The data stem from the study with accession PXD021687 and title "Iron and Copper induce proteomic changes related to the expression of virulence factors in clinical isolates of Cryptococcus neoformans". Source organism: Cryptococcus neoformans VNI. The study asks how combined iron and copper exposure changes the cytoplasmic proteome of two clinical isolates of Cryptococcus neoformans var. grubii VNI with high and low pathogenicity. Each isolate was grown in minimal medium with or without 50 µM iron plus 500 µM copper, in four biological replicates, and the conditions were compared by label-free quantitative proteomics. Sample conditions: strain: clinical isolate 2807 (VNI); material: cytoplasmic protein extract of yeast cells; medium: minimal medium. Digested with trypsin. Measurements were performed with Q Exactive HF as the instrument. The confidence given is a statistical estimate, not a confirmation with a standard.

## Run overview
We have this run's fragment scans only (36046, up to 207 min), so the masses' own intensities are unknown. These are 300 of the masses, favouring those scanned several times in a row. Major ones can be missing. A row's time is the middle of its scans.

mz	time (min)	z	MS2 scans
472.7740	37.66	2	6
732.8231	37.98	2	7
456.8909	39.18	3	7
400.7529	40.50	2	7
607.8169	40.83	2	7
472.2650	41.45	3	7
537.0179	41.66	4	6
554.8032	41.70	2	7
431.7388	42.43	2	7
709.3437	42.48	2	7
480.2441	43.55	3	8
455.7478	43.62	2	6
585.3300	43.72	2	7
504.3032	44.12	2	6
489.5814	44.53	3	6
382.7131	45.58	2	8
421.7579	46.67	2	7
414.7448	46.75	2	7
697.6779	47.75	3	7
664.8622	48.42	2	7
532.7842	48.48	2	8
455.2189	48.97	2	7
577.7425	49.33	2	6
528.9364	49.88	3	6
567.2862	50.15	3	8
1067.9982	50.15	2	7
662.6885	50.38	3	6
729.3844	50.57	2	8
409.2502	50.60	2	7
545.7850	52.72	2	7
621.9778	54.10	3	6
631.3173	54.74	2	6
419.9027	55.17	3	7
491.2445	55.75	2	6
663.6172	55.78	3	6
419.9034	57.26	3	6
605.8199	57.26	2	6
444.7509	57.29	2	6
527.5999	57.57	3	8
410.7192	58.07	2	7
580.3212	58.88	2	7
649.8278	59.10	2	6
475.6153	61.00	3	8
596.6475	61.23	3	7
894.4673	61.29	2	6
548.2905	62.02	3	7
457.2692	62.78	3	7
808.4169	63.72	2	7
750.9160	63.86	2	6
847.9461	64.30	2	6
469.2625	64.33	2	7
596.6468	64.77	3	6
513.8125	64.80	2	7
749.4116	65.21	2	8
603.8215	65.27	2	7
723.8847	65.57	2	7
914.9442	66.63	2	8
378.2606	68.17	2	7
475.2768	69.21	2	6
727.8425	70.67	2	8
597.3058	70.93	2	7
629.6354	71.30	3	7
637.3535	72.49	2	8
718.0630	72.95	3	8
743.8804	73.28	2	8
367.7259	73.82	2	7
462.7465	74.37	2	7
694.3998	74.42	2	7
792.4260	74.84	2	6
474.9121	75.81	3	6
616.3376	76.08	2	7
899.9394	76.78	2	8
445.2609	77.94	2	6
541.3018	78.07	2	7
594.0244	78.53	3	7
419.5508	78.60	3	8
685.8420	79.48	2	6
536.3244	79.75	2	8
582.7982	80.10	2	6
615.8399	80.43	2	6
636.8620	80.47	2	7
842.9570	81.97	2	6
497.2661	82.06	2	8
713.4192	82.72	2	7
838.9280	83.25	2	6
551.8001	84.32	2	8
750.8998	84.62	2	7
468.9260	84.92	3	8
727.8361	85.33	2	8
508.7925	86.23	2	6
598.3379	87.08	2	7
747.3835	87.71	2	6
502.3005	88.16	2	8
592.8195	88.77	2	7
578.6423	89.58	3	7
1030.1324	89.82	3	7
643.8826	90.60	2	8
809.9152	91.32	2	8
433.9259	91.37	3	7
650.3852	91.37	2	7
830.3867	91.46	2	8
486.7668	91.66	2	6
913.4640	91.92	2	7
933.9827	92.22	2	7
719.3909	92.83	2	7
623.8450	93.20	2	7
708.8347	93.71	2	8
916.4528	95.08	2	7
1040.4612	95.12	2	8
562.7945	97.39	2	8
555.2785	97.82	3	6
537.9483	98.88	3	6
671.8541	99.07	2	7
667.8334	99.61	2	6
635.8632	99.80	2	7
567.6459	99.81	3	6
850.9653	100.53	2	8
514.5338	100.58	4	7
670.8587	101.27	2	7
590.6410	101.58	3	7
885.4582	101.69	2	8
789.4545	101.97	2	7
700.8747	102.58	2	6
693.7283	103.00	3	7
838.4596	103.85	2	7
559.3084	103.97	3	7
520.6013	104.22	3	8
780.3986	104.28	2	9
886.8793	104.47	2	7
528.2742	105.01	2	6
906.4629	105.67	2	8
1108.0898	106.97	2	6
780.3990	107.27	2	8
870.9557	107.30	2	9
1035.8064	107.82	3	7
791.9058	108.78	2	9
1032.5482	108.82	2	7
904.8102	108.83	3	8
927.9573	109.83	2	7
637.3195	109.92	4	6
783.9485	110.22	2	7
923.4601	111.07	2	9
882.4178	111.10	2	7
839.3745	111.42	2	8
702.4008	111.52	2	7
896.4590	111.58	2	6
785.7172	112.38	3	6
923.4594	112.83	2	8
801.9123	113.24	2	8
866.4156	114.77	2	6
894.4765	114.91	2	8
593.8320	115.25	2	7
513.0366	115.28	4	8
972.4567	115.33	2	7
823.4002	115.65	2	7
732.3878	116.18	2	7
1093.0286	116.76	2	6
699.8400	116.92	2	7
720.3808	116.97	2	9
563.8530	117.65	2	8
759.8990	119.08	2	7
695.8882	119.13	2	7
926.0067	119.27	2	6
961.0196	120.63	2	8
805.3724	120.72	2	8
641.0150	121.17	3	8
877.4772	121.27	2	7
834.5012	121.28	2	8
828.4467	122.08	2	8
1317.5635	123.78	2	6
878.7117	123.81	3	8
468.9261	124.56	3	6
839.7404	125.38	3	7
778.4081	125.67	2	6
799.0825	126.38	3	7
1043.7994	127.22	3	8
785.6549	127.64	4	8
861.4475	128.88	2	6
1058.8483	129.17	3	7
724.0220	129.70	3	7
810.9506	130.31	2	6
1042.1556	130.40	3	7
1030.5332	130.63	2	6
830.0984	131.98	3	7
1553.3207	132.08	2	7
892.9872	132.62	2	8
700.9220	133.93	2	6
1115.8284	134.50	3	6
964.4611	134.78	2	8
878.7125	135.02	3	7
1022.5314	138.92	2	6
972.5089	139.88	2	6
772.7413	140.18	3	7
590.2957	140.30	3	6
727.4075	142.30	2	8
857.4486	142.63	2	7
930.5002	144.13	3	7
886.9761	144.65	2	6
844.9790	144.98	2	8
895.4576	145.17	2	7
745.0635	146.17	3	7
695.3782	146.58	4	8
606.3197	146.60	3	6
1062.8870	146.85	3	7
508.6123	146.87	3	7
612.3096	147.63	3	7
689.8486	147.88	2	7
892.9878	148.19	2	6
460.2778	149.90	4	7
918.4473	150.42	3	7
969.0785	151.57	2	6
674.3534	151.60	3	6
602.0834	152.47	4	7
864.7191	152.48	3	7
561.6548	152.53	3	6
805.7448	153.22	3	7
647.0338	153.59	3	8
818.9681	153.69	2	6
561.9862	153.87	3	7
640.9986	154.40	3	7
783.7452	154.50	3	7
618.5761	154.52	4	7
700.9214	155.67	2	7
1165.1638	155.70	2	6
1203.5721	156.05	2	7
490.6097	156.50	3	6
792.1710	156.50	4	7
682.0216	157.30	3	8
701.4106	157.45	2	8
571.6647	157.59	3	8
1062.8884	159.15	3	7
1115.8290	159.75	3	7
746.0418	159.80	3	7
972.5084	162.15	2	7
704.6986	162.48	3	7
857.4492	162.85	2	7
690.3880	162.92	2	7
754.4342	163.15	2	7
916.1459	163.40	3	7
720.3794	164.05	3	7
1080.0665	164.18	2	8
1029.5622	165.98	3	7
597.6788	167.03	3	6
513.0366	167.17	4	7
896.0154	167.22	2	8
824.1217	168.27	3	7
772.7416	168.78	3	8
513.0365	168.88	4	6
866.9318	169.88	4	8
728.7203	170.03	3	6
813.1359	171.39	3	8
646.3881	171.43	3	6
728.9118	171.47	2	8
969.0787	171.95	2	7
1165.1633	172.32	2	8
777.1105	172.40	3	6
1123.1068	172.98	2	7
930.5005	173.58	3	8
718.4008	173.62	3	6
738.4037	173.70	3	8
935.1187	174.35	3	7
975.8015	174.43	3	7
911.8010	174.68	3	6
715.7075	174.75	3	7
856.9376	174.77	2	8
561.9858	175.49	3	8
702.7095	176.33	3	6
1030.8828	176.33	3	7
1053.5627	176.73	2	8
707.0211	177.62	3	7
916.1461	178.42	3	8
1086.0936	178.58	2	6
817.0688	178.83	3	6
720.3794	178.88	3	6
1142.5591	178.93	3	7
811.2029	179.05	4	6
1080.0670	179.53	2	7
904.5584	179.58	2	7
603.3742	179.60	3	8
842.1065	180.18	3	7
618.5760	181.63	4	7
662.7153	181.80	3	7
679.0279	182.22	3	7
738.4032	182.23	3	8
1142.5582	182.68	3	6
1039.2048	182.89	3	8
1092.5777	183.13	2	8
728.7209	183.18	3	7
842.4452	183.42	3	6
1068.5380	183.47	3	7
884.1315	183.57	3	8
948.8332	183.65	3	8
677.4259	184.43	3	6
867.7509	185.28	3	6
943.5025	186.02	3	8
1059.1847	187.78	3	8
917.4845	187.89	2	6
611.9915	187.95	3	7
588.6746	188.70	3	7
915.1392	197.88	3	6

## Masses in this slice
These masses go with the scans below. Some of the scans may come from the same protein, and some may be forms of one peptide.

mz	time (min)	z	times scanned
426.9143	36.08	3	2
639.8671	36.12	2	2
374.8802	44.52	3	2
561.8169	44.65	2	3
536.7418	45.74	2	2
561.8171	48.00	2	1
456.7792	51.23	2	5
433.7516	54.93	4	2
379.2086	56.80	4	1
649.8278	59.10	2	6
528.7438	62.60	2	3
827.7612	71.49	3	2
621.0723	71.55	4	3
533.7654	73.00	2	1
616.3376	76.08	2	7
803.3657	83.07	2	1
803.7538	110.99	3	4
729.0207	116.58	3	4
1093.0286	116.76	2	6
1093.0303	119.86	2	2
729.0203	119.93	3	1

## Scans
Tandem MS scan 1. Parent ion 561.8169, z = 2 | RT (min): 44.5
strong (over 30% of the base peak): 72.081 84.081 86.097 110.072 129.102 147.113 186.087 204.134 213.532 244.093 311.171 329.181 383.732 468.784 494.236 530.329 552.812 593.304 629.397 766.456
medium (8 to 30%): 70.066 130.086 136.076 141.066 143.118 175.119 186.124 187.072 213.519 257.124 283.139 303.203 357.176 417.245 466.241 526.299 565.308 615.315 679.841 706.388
Proposed peptide: ADGIHVINVGK 99%
Interpreted peaks:
immonium V: 72.081
immonium K-NH3: 84.081
immonium L/I: 86.097
immonium H: 110.072
y1-H2O: 129.102
y1-NH3: 130.086
y1: 147.113
y2-H2O: 186.124
b2: 187.072
y2: 204.134
b3: 244.093
y3: 303.203
a4: 329.181
b4: 357.176
y7(2+): 383.732
y4: 417.245
a5: 466.241
y9(2+): 468.784
b5: 494.236
y10(2+): 526.299
y5: 530.329
precursor-H2O(2+): 552.812
a6: 565.308
b6: 593.304
y6: 629.397
b7: 706.388
y7: 766.456

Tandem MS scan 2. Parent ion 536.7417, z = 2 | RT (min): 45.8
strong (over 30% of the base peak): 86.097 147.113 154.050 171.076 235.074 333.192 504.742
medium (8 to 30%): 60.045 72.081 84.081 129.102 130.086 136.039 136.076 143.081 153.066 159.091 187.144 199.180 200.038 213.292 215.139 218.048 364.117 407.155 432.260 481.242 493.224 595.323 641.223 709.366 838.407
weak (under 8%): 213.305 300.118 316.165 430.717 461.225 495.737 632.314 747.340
Proposed peptide: SM[Oxidation]ENYVWK 99%
Interpreted peaks:
a1: 60.045
immonium V: 72.081
immonium K-NH3: 84.081
y1-H2O: 129.102
y1-NH3: 130.086
immonium Y: 136.076
y1: 147.113
immonium W: 159.091
b2-CH4SO: 171.076
b2: 235.074
b3-CH4SO: 300.118
y2-NH3: 316.165
y2: 333.192
b3: 364.117
internal ENY: 407.155
y3: 432.260
y7-CH4SO(2+): 461.225
y7(2+): 493.224
precursor-CH4SO(2+): 504.742
y4: 595.323
b5: 641.223
y5: 709.366
y6: 838.407

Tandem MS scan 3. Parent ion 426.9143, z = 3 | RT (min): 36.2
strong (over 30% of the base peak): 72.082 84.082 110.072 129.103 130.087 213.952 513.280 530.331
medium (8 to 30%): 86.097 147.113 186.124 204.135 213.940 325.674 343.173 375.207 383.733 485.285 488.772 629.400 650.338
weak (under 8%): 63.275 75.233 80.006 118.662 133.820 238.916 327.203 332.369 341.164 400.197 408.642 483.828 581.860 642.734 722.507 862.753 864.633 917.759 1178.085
Against scan 1, the neutral mass is about 156.10 Da heavier. Shared peaks include that scan's y1, y2, y5, y6 and y7(2+). Shifted by that mass: that scan's b2 to 343.173 (b3 here), b3 to 400.197 (b4 here), b4 to 513.280 (b5 here), b5 to 650.338 (b6 here).
Proposed peptide: RADGIHVINVGK 99%
Interpreted peaks:
immonium V: 72.082
immonium K-NH3: 84.082
immonium L/I: 86.097
immonium H: 110.072
y1-H2O: 129.103
y1-NH3: 130.087
y1: 147.113
y2-H2O: 186.124
y2: 204.135
b6(2+): 325.674
internal VIN: 327.203
b3: 343.173
b7(2+): 375.207
y7(2+): 383.733
b4: 400.197
a5: 485.285
b9(2+): 488.772
b5: 513.280
y5: 530.331
y6: 629.400
b6: 650.338

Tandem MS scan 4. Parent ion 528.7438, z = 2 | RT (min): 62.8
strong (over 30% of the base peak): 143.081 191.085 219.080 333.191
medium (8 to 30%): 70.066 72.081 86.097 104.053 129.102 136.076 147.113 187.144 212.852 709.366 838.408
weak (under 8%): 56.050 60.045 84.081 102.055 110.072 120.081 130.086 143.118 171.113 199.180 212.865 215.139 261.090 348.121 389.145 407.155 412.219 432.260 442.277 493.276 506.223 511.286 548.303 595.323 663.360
Relative to scan 2, this peptide measures about 16.00 Da lighter. The peaks in common include scan 2's y1, y2, y3, y4, y5 and y6. Moved by the same mass: that scan's b2 to 219.080, b3 to 348.121.
Proposed peptide: SMENYVWK 99%
Interpreted peaks:
a1: 60.045
immonium V: 72.081
immonium K-NH3: 84.081
immonium E: 102.055
immonium M: 104.053
y1-H2O: 129.102
y1-NH3: 130.086
immonium Y: 136.076
y1: 147.113
a2: 191.085
b2: 219.080
internal ME: 261.090
y2: 333.191
b3: 348.121
internal ENY-H2O: 389.145
internal ENY: 407.155
y3: 432.260
internal ENYV: 506.223
y4: 595.323
y5: 709.366
y6: 838.408

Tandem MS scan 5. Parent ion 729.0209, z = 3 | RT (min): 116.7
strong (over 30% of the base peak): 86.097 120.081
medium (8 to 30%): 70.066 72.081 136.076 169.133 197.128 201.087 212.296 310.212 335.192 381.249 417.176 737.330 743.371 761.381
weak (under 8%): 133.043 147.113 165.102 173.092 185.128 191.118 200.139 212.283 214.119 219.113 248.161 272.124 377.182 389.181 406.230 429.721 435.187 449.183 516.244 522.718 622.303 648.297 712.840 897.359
Proposed peptide: EAAYVNIPVIAFC[Carbamidomethyl]DTDASTK 99%
Interpreted peaks:
immonium P: 70.066
immonium V: 72.081
immonium L/I: 86.097
immonium F: 120.081
immonium C(cam): 133.043
immonium Y: 136.076
y1: 147.113
internal PV-CO: 169.133
a2: 173.092
internal IA: 185.128
internal AF-CO: 191.118
internal PV: 197.128
b2: 201.087
internal VN: 214.119
internal AF: 219.113
y2: 248.161
b3: 272.124
internal IPV: 310.212
y3: 335.192
internal YVN: 377.182
internal PVIA: 381.249
y4: 406.230
b4-H2O: 417.176
b4: 435.187
y8(2+): 449.183
b5-H2O: 516.244
y9(2+): 522.718
y6: 622.303
b6: 648.297
y13(2+): 712.840
y7: 737.330
b7-H2O: 743.371
b7: 761.381
y8: 897.359

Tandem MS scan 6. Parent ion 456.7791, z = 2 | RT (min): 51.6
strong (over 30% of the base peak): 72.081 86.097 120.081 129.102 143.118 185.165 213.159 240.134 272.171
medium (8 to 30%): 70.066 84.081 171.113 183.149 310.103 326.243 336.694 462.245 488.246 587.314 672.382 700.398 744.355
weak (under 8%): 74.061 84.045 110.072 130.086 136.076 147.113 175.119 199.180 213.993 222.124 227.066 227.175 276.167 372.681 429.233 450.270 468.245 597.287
Proposed peptide: VIIVTDPR 99%
Interpreted peaks:
immonium P: 70.066
immonium V: 72.081
immonium T: 74.061
immonium L/I: 86.097
y1: 175.119
a2: 185.165
internal II-CO: 199.180
b2: 213.159
internal II: 227.175
y2: 272.171
b3: 326.243
internal IVTD: 429.233
y4: 488.246
y5: 587.314
y6: 700.398

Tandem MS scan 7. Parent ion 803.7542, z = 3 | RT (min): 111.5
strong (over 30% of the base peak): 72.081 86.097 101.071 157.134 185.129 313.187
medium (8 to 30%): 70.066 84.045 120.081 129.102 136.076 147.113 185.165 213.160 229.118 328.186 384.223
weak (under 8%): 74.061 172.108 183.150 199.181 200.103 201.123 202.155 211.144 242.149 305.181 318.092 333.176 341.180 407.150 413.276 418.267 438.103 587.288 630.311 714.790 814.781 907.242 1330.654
Proposed peptide: ALQATEDDIQLLLAAQC[Carbamidomethyl]HLGTK 90%
Interpreted peaks:
y1(2+): 74.061
immonium E-H2O: 84.045
immonium L/I: 86.097
immonium Q: 101.071
y1-H2O: 129.102
y1: 147.113
a2: 157.134
internal QA-CO: 172.108
b2: 185.129
internal QA: 200.103
y4-NH3(2+): 201.123
internal DI: 229.118
internal LQ: 242.149
y3: 305.181
b3: 313.187
b4: 384.223
y4: 418.267

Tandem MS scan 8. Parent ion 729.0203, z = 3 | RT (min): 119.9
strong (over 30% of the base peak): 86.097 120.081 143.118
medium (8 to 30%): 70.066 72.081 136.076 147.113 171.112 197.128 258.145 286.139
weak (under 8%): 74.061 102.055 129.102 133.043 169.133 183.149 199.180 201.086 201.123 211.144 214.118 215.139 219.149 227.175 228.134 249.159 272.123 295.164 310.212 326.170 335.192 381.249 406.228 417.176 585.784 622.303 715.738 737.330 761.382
Same precursor as scan 5, but 3 min later. Shared peaks include that scan's b2, b3, b7, y1, y3, y4, y6 and y7.
Proposed peptide: EAAYVNIPVIAFC[Carbamidomethyl]DTDASTK 90%
Interpreted peaks:
immonium P: 70.066
immonium V: 72.081
y1(2+): 74.061
immonium L/I: 86.097
a1: 102.055
immonium F: 120.081
y1-H2O: 129.102
immonium C(cam): 133.043
immonium Y: 136.076
y1: 147.113
internal PV-CO: 169.133
internal IP-CO: 183.149
internal PV: 197.128
b2: 201.086
internal IP: 211.144
internal VN: 214.118
internal NI: 228.134
b3: 272.123
internal IPV: 310.212
y3: 335.192
internal PVIA: 381.249
y4: 406.228
b4-H2O: 417.176
y6: 622.303
y7: 737.330
b7: 761.382

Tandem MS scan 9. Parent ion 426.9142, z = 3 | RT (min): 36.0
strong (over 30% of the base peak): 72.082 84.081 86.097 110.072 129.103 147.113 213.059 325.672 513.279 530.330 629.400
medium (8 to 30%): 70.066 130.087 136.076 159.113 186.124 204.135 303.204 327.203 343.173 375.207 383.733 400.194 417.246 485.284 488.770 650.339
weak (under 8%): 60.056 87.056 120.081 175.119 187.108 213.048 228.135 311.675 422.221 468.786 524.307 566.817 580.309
Same precursor as scan 3 and at about the same time. The peaks in common include that scan's b6(2+), b7(2+), b9(2+), y1, y2, y5, y6 and y7(2+).
Proposed peptide: RADGIHVINVGK 99%
Interpreted peaks:
immonium V: 72.082
immonium K-NH3: 84.081
immonium L/I: 86.097
immonium N: 87.056
immonium H: 110.072
y1-H2O: 129.103
y1-NH3: 130.087
y1: 147.113
y2-H2O: 186.124
y2-NH3: 187.108
y2: 204.135
internal IN: 228.135
y3: 303.204
b6(2+): 325.672
internal VIN: 327.203
b3: 343.173
b7(2+): 375.207
y7(2+): 383.733
b4: 400.194
y4: 417.246
y9(2+): 468.786
a5: 485.284
b9(2+): 488.770
b5: 513.279
y5: 530.330
b11(2+): 566.817
y6: 629.400
b6: 650.339

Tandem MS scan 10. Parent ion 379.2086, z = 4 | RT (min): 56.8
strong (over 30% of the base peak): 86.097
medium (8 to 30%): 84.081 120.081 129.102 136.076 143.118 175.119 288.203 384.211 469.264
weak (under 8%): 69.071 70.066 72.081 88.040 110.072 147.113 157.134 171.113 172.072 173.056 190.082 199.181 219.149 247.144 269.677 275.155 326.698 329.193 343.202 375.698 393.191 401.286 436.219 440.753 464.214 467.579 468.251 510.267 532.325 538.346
Proposed peptide: no confident match

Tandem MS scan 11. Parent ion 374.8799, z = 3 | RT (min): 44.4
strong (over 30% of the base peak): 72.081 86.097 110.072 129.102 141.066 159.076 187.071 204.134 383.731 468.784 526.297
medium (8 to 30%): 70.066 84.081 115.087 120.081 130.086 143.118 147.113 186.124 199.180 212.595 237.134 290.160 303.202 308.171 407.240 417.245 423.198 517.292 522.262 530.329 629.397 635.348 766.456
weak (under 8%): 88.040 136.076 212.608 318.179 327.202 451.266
The same neutral mass as scan 1, at another charge and at about the same time. The peaks in common include scan 1's y3, y4, y5, y6, y7, y7(2+), y9(2+) and y10(2+).
Proposed peptide: ADGIHVINVGK 99%
Interpreted peaks:
immonium V: 72.081
immonium K-NH3: 84.081
immonium L/I: 86.097
immonium D: 88.040
immonium H: 110.072
y1-H2O: 129.102
y1-NH3: 130.086
y1: 147.113
a2: 159.076
y2-H2O: 186.124
b2: 187.071
y2: 204.134
internal HV: 237.134
y3: 303.202
internal GIH: 308.171
internal VIN: 327.202
y7(2+): 383.731
internal GIHV: 407.240
y4: 417.245
internal DGIH: 423.198
y9(2+): 468.784
y10-H2O(2+): 517.292
y10(2+): 526.297
y5: 530.329
y6: 629.397
y7: 766.456

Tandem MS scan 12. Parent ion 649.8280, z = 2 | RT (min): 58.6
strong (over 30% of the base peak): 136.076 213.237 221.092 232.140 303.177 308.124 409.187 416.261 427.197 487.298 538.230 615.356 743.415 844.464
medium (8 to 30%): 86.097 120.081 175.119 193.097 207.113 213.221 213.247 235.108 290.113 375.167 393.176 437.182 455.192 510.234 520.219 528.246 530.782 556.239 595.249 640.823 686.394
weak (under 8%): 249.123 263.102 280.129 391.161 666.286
Proposed peptide: YGSFTGAQAIAGR 99%
Interpreted peaks:
immonium L/I: 86.097
immonium F: 120.081
immonium Y: 136.076
y1: 175.119
a2: 193.097
internal SF-CO: 207.113
b2: 221.092
y2: 232.140
internal SF: 235.108
internal FT: 249.123
a3: 280.129
b3-H2O: 290.113
y3: 303.177
b3: 308.124
internal GSFT: 393.176
y4: 416.261
a4: 427.197
b4-H2O: 437.182
b4: 455.192
y5: 487.298
a5: 528.246
y11-H2O(2+): 530.782
b5-H2O: 538.230
b5: 556.239
b6-H2O: 595.249
y6: 615.356
precursor-H2O(2+): 640.823
b7-H2O: 666.286
y7: 686.394
y8: 743.415
y9: 844.464

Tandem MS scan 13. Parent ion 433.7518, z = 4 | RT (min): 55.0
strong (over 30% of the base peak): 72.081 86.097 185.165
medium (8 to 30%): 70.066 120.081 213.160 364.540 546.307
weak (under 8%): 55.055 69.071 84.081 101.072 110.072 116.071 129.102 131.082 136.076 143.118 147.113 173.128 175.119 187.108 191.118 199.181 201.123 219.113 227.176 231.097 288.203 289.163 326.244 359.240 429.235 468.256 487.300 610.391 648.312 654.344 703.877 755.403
Relative to scan 6, this peptide measures about 819.43 Da heavier. Recurring here: that scan's b2, b3 and y1.
Proposed peptide: VIIVTDPRVDHQAIR 99%
Interpreted peaks:
immonium P: 70.066
immonium V: 72.081
immonium L/I: 86.097
immonium Q: 101.072
immonium H: 110.072
internal VT-CO: 173.128
y1: 175.119
a2: 185.165
internal II-CO: 199.181
internal VT: 201.123
b2: 213.160
internal II: 227.176
y2: 288.203
b3: 326.244
y3: 359.240
y9(3+): 364.540
internal IVTD: 429.235
internal DPRV: 468.256
y4: 487.300
y9(2+): 546.307
y11(2+): 654.344
y12(2+): 703.877

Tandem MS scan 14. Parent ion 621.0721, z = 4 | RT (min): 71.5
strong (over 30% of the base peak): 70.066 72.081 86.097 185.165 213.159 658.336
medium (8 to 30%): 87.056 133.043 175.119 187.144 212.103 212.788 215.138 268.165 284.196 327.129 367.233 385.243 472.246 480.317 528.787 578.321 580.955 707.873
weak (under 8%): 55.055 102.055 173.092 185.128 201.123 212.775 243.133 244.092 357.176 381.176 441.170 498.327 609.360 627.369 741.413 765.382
Proposed peptide: VLATIENPNDVC[Carbamidomethyl]VISARPYGHR 99%
Interpreted peaks:
immonium P: 70.066
immonium V: 72.081
immonium L/I: 86.097
immonium N: 87.056
immonium E: 102.055
immonium C(cam): 133.043
internal AT: 173.092
y1: 175.119
internal LA: 185.128
a2: 185.165
internal TI-CO: 187.144
internal IS: 201.123
internal NP: 212.103
b2: 213.159
internal TI: 215.138
internal IE: 243.133
internal EN: 244.092
b3: 284.196
internal PND: 327.129
internal IEN: 357.176
b4-H2O: 367.233
b4: 385.243
internal NPND: 441.170
y8(2+): 472.246
b5-H2O: 480.317
b5: 498.327
y9(2+): 528.787
y10(2+): 578.321
y15(3+): 580.955
b6-H2O: 609.360
b6: 627.369
y11(2+): 658.336
y12(2+): 707.873
b7: 741.413
y13(2+): 765.382

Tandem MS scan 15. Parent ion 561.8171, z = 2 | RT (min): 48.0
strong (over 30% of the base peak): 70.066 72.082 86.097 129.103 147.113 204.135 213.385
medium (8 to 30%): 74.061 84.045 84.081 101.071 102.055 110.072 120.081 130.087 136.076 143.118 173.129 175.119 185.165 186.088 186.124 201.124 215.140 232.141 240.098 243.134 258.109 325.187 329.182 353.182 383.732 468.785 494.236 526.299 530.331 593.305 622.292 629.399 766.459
The same precursor as scan 1, but 4 min later. The peaks in common include scan 1's y1, y2, y5, y6, y7, y7(2+), y9(2+) and y10(2+).
Proposed peptide: ADGIHVINVGK 99%
Interpreted peaks:
immonium V: 72.082
immonium K-NH3: 84.081
immonium L/I: 86.097
immonium H: 110.072
y1-H2O: 129.103
y1-NH3: 130.087
y1: 147.113
y2-H2O: 186.124
y2: 204.135
y7(2+): 383.732
y9(2+): 468.785
b5: 494.236
y10(2+): 526.299
y5: 530.331
b6: 593.305
y6: 629.399
y7: 766.459

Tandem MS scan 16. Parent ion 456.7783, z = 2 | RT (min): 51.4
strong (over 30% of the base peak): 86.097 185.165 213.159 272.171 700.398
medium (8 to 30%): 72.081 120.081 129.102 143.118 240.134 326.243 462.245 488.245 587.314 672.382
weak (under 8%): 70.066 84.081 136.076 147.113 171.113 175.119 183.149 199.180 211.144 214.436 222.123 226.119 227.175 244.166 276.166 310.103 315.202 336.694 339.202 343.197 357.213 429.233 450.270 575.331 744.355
Same precursor as scan 6 and at about the same time. Recurring here: scan 6's b2, b3, y1, y2, y4, y5 and y6.
Proposed peptide: VIIVTDPR 99%
Interpreted peaks:
immonium P: 70.066
immonium V: 72.081
immonium L/I: 86.097
y1: 175.119
a2: 185.165
internal II-CO: 199.180
b2: 213.159
internal II: 227.175
y2: 272.171
b3: 326.243
internal IVTD: 429.233
y4: 488.245
y5: 587.314
y6: 700.398

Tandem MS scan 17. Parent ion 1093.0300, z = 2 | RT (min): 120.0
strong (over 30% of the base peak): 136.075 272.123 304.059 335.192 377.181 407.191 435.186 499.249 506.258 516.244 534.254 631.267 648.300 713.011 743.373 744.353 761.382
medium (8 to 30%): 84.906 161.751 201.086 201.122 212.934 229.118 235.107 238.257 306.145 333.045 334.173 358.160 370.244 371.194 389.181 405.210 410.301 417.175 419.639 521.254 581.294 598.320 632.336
Same neutral mass as scan 5, at another charge, but 3 min later. Recurring here: scan 5's b2, b3, b4, b6, b7 and y3.
Proposed peptide: EAAYVNIPVIAFC[Carbamidomethyl]DTDASTK 90%
Interpreted peaks:
immonium Y: 136.075
b2: 201.086
internal AY: 235.107
b3: 272.123
internal AAY: 306.145
internal AYV: 334.173
y3: 335.192
internal YVN: 377.181
internal AAYV: 405.210
a4: 407.191
b4-H2O: 417.175
b4: 435.186
a5: 506.258
b5-H2O: 516.244
y5: 521.254
b5: 534.254
b6-NH3: 631.267
b6: 648.300
b7-H2O: 743.373
b7-NH3: 744.353
b7: 761.382

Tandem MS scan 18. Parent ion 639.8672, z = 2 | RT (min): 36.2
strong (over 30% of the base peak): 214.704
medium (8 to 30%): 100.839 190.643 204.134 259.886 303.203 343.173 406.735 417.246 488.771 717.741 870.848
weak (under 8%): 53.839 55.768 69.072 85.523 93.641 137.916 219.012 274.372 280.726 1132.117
Same neutral mass as scan 9, in a different charge state and at about the same time. The peaks in common include scan 9's b3, b9(2+), y2, y3 and y4.
Proposed peptide: RADGIHVINVGK 90%
Interpreted peaks:
y2: 204.134
y3: 303.203
b3: 343.173
y4: 417.246
b9(2+): 488.771

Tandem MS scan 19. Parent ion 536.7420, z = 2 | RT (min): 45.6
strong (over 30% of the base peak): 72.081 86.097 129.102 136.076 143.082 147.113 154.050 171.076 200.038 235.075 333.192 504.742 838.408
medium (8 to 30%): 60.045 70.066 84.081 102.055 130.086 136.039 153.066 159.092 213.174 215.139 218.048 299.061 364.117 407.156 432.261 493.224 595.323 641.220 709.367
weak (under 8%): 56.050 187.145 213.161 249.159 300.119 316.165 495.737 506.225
Same precursor as scan 2 and at about the same time. Shared peaks include that scan's b5, y1, y2, y3, y4, y5, y6 and y7(2+).
Proposed peptide: SM[Oxidation]ENYVWK 99%
Interpreted peaks:
a1: 60.045
immonium V: 72.081
immonium K-NH3: 84.081
immonium E: 102.055
y1-H2O: 129.102
y1-NH3: 130.086
immonium Y: 136.076
y1: 147.113
immonium W: 159.092
b2-CH4SO: 171.076
b2: 235.075
b3-CH4SO: 300.119
y2-NH3: 316.165
y2: 333.192
b3: 364.117
internal ENY: 407.156
y3: 432.261
y7(2+): 493.224
precursor-CH4SO(2+): 504.742
internal ENYV: 506.225
y4: 595.323
b5: 641.220
y5: 709.367
y6: 838.408

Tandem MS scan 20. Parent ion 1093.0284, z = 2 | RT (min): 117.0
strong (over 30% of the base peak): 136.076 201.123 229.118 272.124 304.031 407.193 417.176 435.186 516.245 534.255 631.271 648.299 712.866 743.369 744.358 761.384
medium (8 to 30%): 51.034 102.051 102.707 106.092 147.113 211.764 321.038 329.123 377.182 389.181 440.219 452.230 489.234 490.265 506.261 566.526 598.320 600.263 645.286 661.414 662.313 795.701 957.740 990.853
Same neutral mass as scan 5, at another charge and at about the same time. Recurring here: that scan's b3, b4, b6, b7 and y1.
Proposed peptide: EAAYVNIPVIAFC[Carbamidomethyl]DTDASTK 90%
Interpreted peaks:
immonium Y: 136.076
y1: 147.113
b3: 272.124
internal YVN: 377.182
a4: 407.193
b4-H2O: 417.176
b4: 435.186
internal YVNI: 490.265
a5: 506.261
b5-H2O: 516.245
b5: 534.255
b6-NH3: 631.271
b6: 648.299
b7-H2O: 743.369
b7-NH3: 744.358
b7: 761.384

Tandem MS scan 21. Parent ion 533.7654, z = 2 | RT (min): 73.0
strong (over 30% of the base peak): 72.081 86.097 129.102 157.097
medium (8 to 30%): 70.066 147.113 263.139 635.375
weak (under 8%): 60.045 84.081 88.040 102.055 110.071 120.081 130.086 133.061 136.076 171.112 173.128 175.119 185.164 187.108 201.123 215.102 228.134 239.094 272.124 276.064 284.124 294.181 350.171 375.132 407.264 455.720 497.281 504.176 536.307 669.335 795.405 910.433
Proposed peptide: GVDC[Carbamidomethyl]VELFK 99%
Interpreted peaks:
immonium V: 72.081
immonium K-NH3: 84.081
immonium L/I: 86.097
immonium D: 88.040
immonium E: 102.055
immonium F: 120.081
a2: 129.102
y1-NH3: 130.086
y1: 147.113
b2: 157.097
internal VD-CO: 187.108
internal VD: 215.102
b3: 272.124
internal DC[Carbamidomethyl]: 276.064
y2: 294.181
internal VDC[Carbamidomethyl]: 375.132
y3: 407.264
y7(2+): 455.720
internal DC[Carbamidomethyl]VE: 504.176
y4: 536.307
y5: 635.375
y6: 795.405
y7: 910.433

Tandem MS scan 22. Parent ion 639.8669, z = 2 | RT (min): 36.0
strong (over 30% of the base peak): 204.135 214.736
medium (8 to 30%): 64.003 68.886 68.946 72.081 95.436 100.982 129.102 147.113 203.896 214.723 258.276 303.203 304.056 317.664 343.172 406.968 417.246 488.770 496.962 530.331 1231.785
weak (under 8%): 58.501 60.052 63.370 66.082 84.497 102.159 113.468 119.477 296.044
Same precursor as scan 18 and at about the same time. The peaks in common include scan 18's b3, b9(2+), y2, y3 and y4.
Proposed peptide: RADGIHVINVGK 99%
Interpreted peaks:
immonium V: 72.081
y1-H2O: 129.102
y1: 147.113
y2: 204.135
y3: 303.203
b3: 343.172
y4: 417.246
b9(2+): 488.770
y5: 530.331

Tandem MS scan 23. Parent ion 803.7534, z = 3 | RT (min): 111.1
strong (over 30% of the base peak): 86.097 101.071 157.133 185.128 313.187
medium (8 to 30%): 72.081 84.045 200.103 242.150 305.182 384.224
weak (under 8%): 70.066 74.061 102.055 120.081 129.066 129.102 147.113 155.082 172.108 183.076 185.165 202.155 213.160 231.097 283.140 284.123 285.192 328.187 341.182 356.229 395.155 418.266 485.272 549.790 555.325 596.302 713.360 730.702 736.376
Same precursor as scan 7 and at about the same time. Recurring here: scan 7's b2, b3, b4, y1, y1(2+), y3 and y4.
Proposed peptide: ALQATEDDIQLLLAAQC[Carbamidomethyl]HLGTK 90%
Interpreted peaks:
y1(2+): 74.061
immonium E-H2O: 84.045
immonium L/I: 86.097
immonium Q: 101.071
immonium E: 102.055
y1-H2O: 129.102
y1: 147.113
a2: 157.133
internal QA-CO: 172.108
b2: 185.128
internal QA: 200.103
internal TE: 231.097
internal LQ: 242.150
a3: 285.192
y3: 305.182
b3: 313.187
a4: 356.229
b4: 384.224
y4: 418.266
b5: 485.272
y10(2+): 549.790
y5: 555.325
b6-H2O: 596.302

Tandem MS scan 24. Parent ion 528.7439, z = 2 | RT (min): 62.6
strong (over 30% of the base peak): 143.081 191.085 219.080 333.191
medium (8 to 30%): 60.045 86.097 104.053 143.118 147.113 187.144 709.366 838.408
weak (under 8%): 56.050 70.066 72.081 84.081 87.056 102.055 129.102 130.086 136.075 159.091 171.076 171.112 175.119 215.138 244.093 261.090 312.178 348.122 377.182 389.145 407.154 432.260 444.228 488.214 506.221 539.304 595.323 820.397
The same precursor as scan 4 and at about the same time. Recurring here: that scan's b2, b3, y1, y2, y3, y4, y5 and y6.
Proposed peptide: SMENYVWK 99%
Interpreted peaks:
a1: 60.045
immonium V: 72.081
immonium K-NH3: 84.081
immonium N: 87.056
immonium E: 102.055
immonium M: 104.053
y1-H2O: 129.102
y1-NH3: 130.086
immonium Y: 136.075
y1: 147.113
immonium W: 159.091
a2: 191.085
b2: 219.080
internal EN: 244.093
internal ME: 261.090
y2: 333.191
b3: 348.122
internal NYV: 377.182
internal ENY-H2O: 389.145
internal ENY: 407.154
y3: 432.260
internal ENYV: 506.221
y4: 595.323
y5: 709.366
y6-H2O: 820.397
y6: 838.408

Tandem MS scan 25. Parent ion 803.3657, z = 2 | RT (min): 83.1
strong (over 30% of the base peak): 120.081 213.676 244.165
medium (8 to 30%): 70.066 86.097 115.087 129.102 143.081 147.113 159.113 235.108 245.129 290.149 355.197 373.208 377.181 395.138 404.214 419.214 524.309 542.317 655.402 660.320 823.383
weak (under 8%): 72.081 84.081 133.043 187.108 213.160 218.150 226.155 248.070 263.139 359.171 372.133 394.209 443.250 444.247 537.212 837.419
Proposed peptide: AAFSC[Carbamidomethyl]FVYSEAEPK 99%
Interpreted peaks:
immonium P: 70.066
immonium V: 72.081
immonium K-NH3: 84.081
a2: 115.087
immonium F: 120.081
y1-H2O: 129.102
immonium C(cam): 133.043
b2: 143.081
y1: 147.113
y2-H2O: 226.155
internal FS: 235.108
y2: 244.165
internal SC[Carbamidomethyl]: 248.070
internal VY: 263.139
b3: 290.149
y3-H2O: 355.197
b4-H2O: 359.171
y3: 373.208
b4: 377.181
internal FSC[Carbamidomethyl]: 395.138
y4: 444.247
b5: 537.212
y6: 660.320
y7: 823.383

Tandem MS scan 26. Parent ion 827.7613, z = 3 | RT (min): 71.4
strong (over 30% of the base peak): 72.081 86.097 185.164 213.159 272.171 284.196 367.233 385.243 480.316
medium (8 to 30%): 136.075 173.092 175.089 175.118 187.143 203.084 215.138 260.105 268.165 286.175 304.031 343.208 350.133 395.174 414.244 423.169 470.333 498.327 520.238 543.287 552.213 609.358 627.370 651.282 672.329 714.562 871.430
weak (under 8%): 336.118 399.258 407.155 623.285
Same neutral mass as scan 14, at another charge and at about the same time. The peaks in common include scan 14's b2, b3, b4, b5, b6 and y1.
Proposed peptide: VLATIENPNDVC[Carbamidomethyl]VISARPYGHR 90%
Interpreted peaks:
immonium V: 72.081
immonium L/I: 86.097
immonium Y: 136.075
internal AT: 173.092
y1: 175.118
a2: 185.164
internal TI-CO: 187.143
b2: 213.159
internal TI: 215.138
internal VC[Carbamidomethyl]: 260.105
internal LAT-H2O: 268.165
b3: 284.196
internal LAT: 286.175
b4-H2O: 367.233
b4: 385.243
internal LATI: 399.258
a5: 470.333
b5-H2O: 480.316
b5: 498.327
b6-H2O: 609.358
b6: 627.370

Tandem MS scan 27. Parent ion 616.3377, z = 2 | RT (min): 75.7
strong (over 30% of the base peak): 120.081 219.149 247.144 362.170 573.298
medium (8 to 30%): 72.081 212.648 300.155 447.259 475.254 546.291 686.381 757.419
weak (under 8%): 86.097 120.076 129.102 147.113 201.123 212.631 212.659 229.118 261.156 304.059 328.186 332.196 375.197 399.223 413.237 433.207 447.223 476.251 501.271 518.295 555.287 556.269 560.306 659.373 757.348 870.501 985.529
Proposed peptide: FVDIAIPTNNK 99%
Interpreted peaks:
immonium V: 72.081
immonium L/I: 86.097
immonium F: 120.081
y1-H2O: 129.102
y1: 147.113
internal DI-CO: 201.123
a2: 219.149
internal DI: 229.118
b2: 247.144
y2: 261.156
internal DIA: 300.155
internal VDI: 328.186
b3: 362.170
y3: 375.197
internal VDIA: 399.223
internal DIAI: 413.237
a4: 447.259
b4: 475.254
a5: 518.295
b5: 546.291
y5-H2O: 555.287
y5-NH3: 556.269
y5: 573.298
b6: 659.373
y6: 686.381
y7: 757.419
y8: 870.501
y9: 985.529

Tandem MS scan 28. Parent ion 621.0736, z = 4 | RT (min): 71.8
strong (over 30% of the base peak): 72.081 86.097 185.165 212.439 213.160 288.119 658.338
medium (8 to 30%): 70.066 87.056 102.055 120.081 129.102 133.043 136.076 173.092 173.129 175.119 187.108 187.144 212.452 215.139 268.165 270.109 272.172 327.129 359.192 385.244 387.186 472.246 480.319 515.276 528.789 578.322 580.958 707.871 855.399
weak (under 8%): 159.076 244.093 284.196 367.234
Same neutral mass as scan 26, at another charge and at about the same time. Recurring here: scan 26's b2, b3, b4 and y1.
Proposed peptide: VLATIENPNDVC[Carbamidomethyl]VISARPYGHR 90%
Interpreted peaks:
immonium P: 70.066
immonium V: 72.081
immonium L/I: 86.097
immonium N: 87.056
immonium E: 102.055
immonium C(cam): 133.043
immonium Y: 136.076
internal SA: 159.076
internal AT: 173.092
y1: 175.119
a2: 185.165
internal TI-CO: 187.144
b2: 213.160
internal TI: 215.139
internal EN: 244.093
b3: 284.196
internal PND: 327.129
b4-H2O: 367.234
b4: 385.244
y8(2+): 472.246
b5-H2O: 480.319
y9(2+): 528.789
y10(2+): 578.322
y15(3+): 580.958
y11(2+): 658.338
y12(2+): 707.871

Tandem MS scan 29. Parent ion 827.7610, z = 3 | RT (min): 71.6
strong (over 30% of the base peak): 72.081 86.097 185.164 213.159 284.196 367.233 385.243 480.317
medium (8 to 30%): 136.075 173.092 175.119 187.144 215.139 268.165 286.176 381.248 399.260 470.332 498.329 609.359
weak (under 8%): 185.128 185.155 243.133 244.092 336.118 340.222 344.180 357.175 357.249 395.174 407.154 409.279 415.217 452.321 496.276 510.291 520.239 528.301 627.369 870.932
The same precursor as scan 26 and at about the same time. The peaks in common include scan 26's b2, b3, b4, b5, b6 and y1.
Proposed peptide: VLATIENPNDVC[Carbamidomethyl]VISARPYGHR 90%
Interpreted peaks:
immonium V: 72.081
immonium L/I: 86.097
immonium Y: 136.075
internal AT: 173.092
y1: 175.119
internal LA: 185.128
a2: 185.164
internal TI-CO: 187.144
b2: 213.159
internal TI: 215.139
internal IE: 243.133
internal EN: 244.092
internal LAT-H2O: 268.165
b3: 284.196
internal LAT: 286.176
internal TIE: 344.180
internal IEN: 357.175
a4: 357.249
b4-H2O: 367.233
b4: 385.243
internal LATI: 399.260
internal ATIE: 415.217
a5: 470.332
b5-H2O: 480.317
b5: 498.329
b6-H2O: 609.359
b6: 627.369
y15(2+): 870.932

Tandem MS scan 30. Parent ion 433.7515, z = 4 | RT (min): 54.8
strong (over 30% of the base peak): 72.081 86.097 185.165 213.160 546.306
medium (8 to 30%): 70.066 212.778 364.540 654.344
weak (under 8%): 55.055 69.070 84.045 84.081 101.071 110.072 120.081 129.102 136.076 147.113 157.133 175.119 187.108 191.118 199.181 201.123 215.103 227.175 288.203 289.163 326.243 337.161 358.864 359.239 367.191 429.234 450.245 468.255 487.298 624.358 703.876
Same precursor as scan 13 and at about the same time. Shared peaks include that scan's y1, y2, y3, y4, y9(2+), y9(3+), y11(2+) and y12(2+).
Proposed peptide: VIIVTDPRVDHQAIR 99%
Interpreted peaks:
immonium P: 70.066
immonium V: 72.081
immonium Q-NH3: 84.045
immonium L/I: 86.097
immonium Q: 101.071
immonium H: 110.072
y1: 175.119
a2: 185.165
internal VD-CO: 187.108
internal II-CO: 199.181
internal VT: 201.123
b2: 213.160
internal VD: 215.103
internal II: 227.175
y2: 288.203
b3: 326.243
internal HQA: 337.161
y3: 359.239
y9(3+): 364.540
internal IVTD: 429.234
internal HQAI: 450.245
internal DPRV: 468.255
y4: 487.298
y9(2+): 546.306
y5: 624.358
y11(2+): 654.344
y12(2+): 703.876

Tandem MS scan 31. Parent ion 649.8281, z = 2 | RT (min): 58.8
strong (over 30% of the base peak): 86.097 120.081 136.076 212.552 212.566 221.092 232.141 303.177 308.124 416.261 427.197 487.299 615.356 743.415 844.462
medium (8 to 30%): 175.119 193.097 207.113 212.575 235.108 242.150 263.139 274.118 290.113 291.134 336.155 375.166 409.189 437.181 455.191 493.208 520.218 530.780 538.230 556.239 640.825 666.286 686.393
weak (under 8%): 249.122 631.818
The same precursor as scan 12 and at about the same time. Shared peaks include that scan's y2, y3, y4, y5, y6, y7, y8 and y9.
Proposed peptide: YGSFTGAQAIAGR 99%
Interpreted peaks:
immonium L/I: 86.097
immonium F: 120.081
immonium Y: 136.076
y1: 175.119
a2: 193.097
internal SF-CO: 207.113
b2: 221.092
y2: 232.141
internal SF: 235.108
internal IAG: 242.150
internal FT: 249.122
b3-H2O: 290.113
y3: 303.177
b3: 308.124
internal SFT: 336.155
y4: 416.261
a4: 427.197
b4-H2O: 437.181
b4: 455.191
y5: 487.299
y11-H2O(2+): 530.780
b5-H2O: 538.230
b5: 556.239
y6: 615.356
precursor-H2O(2+): 640.825
b7-H2O: 666.286
y7: 686.393
y8: 743.415
y9: 844.462

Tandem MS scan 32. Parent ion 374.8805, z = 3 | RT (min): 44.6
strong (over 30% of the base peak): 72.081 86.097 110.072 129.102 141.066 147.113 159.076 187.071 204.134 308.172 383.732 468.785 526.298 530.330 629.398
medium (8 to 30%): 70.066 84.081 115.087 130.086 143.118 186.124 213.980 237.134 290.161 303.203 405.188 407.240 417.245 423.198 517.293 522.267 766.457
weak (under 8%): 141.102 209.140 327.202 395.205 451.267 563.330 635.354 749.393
Same neutral mass as scan 15, in a different charge state, but 3 min earlier. The peaks in common include that scan's y1, y2, y5, y6, y7, y7(2+), y9(2+) and y10(2+).
Proposed peptide: ADGIHVINVGK 99%
Interpreted peaks:
immonium V: 72.081
immonium K-NH3: 84.081
immonium L/I: 86.097
immonium H: 110.072
y1-H2O: 129.102
y1-NH3: 130.086
y1: 147.113
a2: 159.076
y2-H2O: 186.124
b2: 187.071
y2: 204.134
internal HV-CO: 209.140
internal HV: 237.134
y3: 303.203
internal GIH: 308.172
internal VIN: 327.202
y7(2+): 383.732
internal GIHV: 407.240
y4: 417.245
internal DGIH: 423.198
y9(2+): 468.785
y10-H2O(2+): 517.293
y10(2+): 526.298
y5: 530.330
y6: 629.398
y7: 766.457

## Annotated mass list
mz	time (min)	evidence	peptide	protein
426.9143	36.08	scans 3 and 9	RADGIHVINVGK	RPS0
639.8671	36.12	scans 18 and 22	RADGIHVINVGK	RPS0
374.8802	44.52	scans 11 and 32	ADGIHVINVGK	RPS0
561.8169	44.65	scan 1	ADGIHVINVGK	RPS0
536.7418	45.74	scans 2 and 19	SM[Oxidation]ENYVWK	RPS0
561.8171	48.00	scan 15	ADGIHVINVGK	RPS0
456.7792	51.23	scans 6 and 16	VIIVTDPR	RPS0
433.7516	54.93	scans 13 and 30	VIIVTDPRVDHQAIR	RPS0
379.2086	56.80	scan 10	not assigned	-
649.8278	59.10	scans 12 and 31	YGSFTGAQAIAGR	RPS0
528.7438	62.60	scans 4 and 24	SMENYVWK	RPS0
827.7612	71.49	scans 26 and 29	VLATIENPNDVC[Carbamidomethyl]VISARPYGHR	RPS0
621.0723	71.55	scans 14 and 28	VLATIENPNDVC[Carbamidomethyl]VISARPYGHR	RPS0
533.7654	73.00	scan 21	GVDC[Carbamidomethyl]VELFK	Mitochondrial intermembrane space import and assembly protein 40 (J9VN73)
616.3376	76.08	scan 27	FVDIAIPTNNK	RPS0
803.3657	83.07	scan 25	AAFSC[Carbamidomethyl]FVYSEAEPK	Mitochondrial intermembrane space import and assembly protein 40 (J9VN73)
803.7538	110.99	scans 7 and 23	ALQATEDDIQLLLAAQC[Carbamidomethyl]HLGTK	RPS0
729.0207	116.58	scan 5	EAAYVNIPVIAFC[Carbamidomethyl]DTDASTK	RPS0
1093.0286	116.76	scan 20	EAAYVNIPVIAFC[Carbamidomethyl]DTDASTK	RPS0
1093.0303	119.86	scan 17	EAAYVNIPVIAFC[Carbamidomethyl]DTDASTK	RPS0
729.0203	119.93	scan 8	EAAYVNIPVIAFC[Carbamidomethyl]DTDASTK	RPS0

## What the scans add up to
- Scans 1, 2, 3, 4, 5, 6, 7, 8, 9, 11, 12, 13, 14, 15, 16, 17, 18, 19, 20, 22, 23, 24, 26, 27, 28, 29, 30, 31 and 32: 10 peptides of Small ribosomal subunit protein uS2 (RPS0, J9VYP1). These scans cover residues 9-30, 35-42, 44-55, 66-87, 92-104 and 123-168 of its 292 residues.
- Scans 21 and 25: 2 peptides of Mitochondrial intermembrane space import and assembly protein 40 (CNAG_02106, J9VN73). These scans cover residues 161-183 of its 231 residues.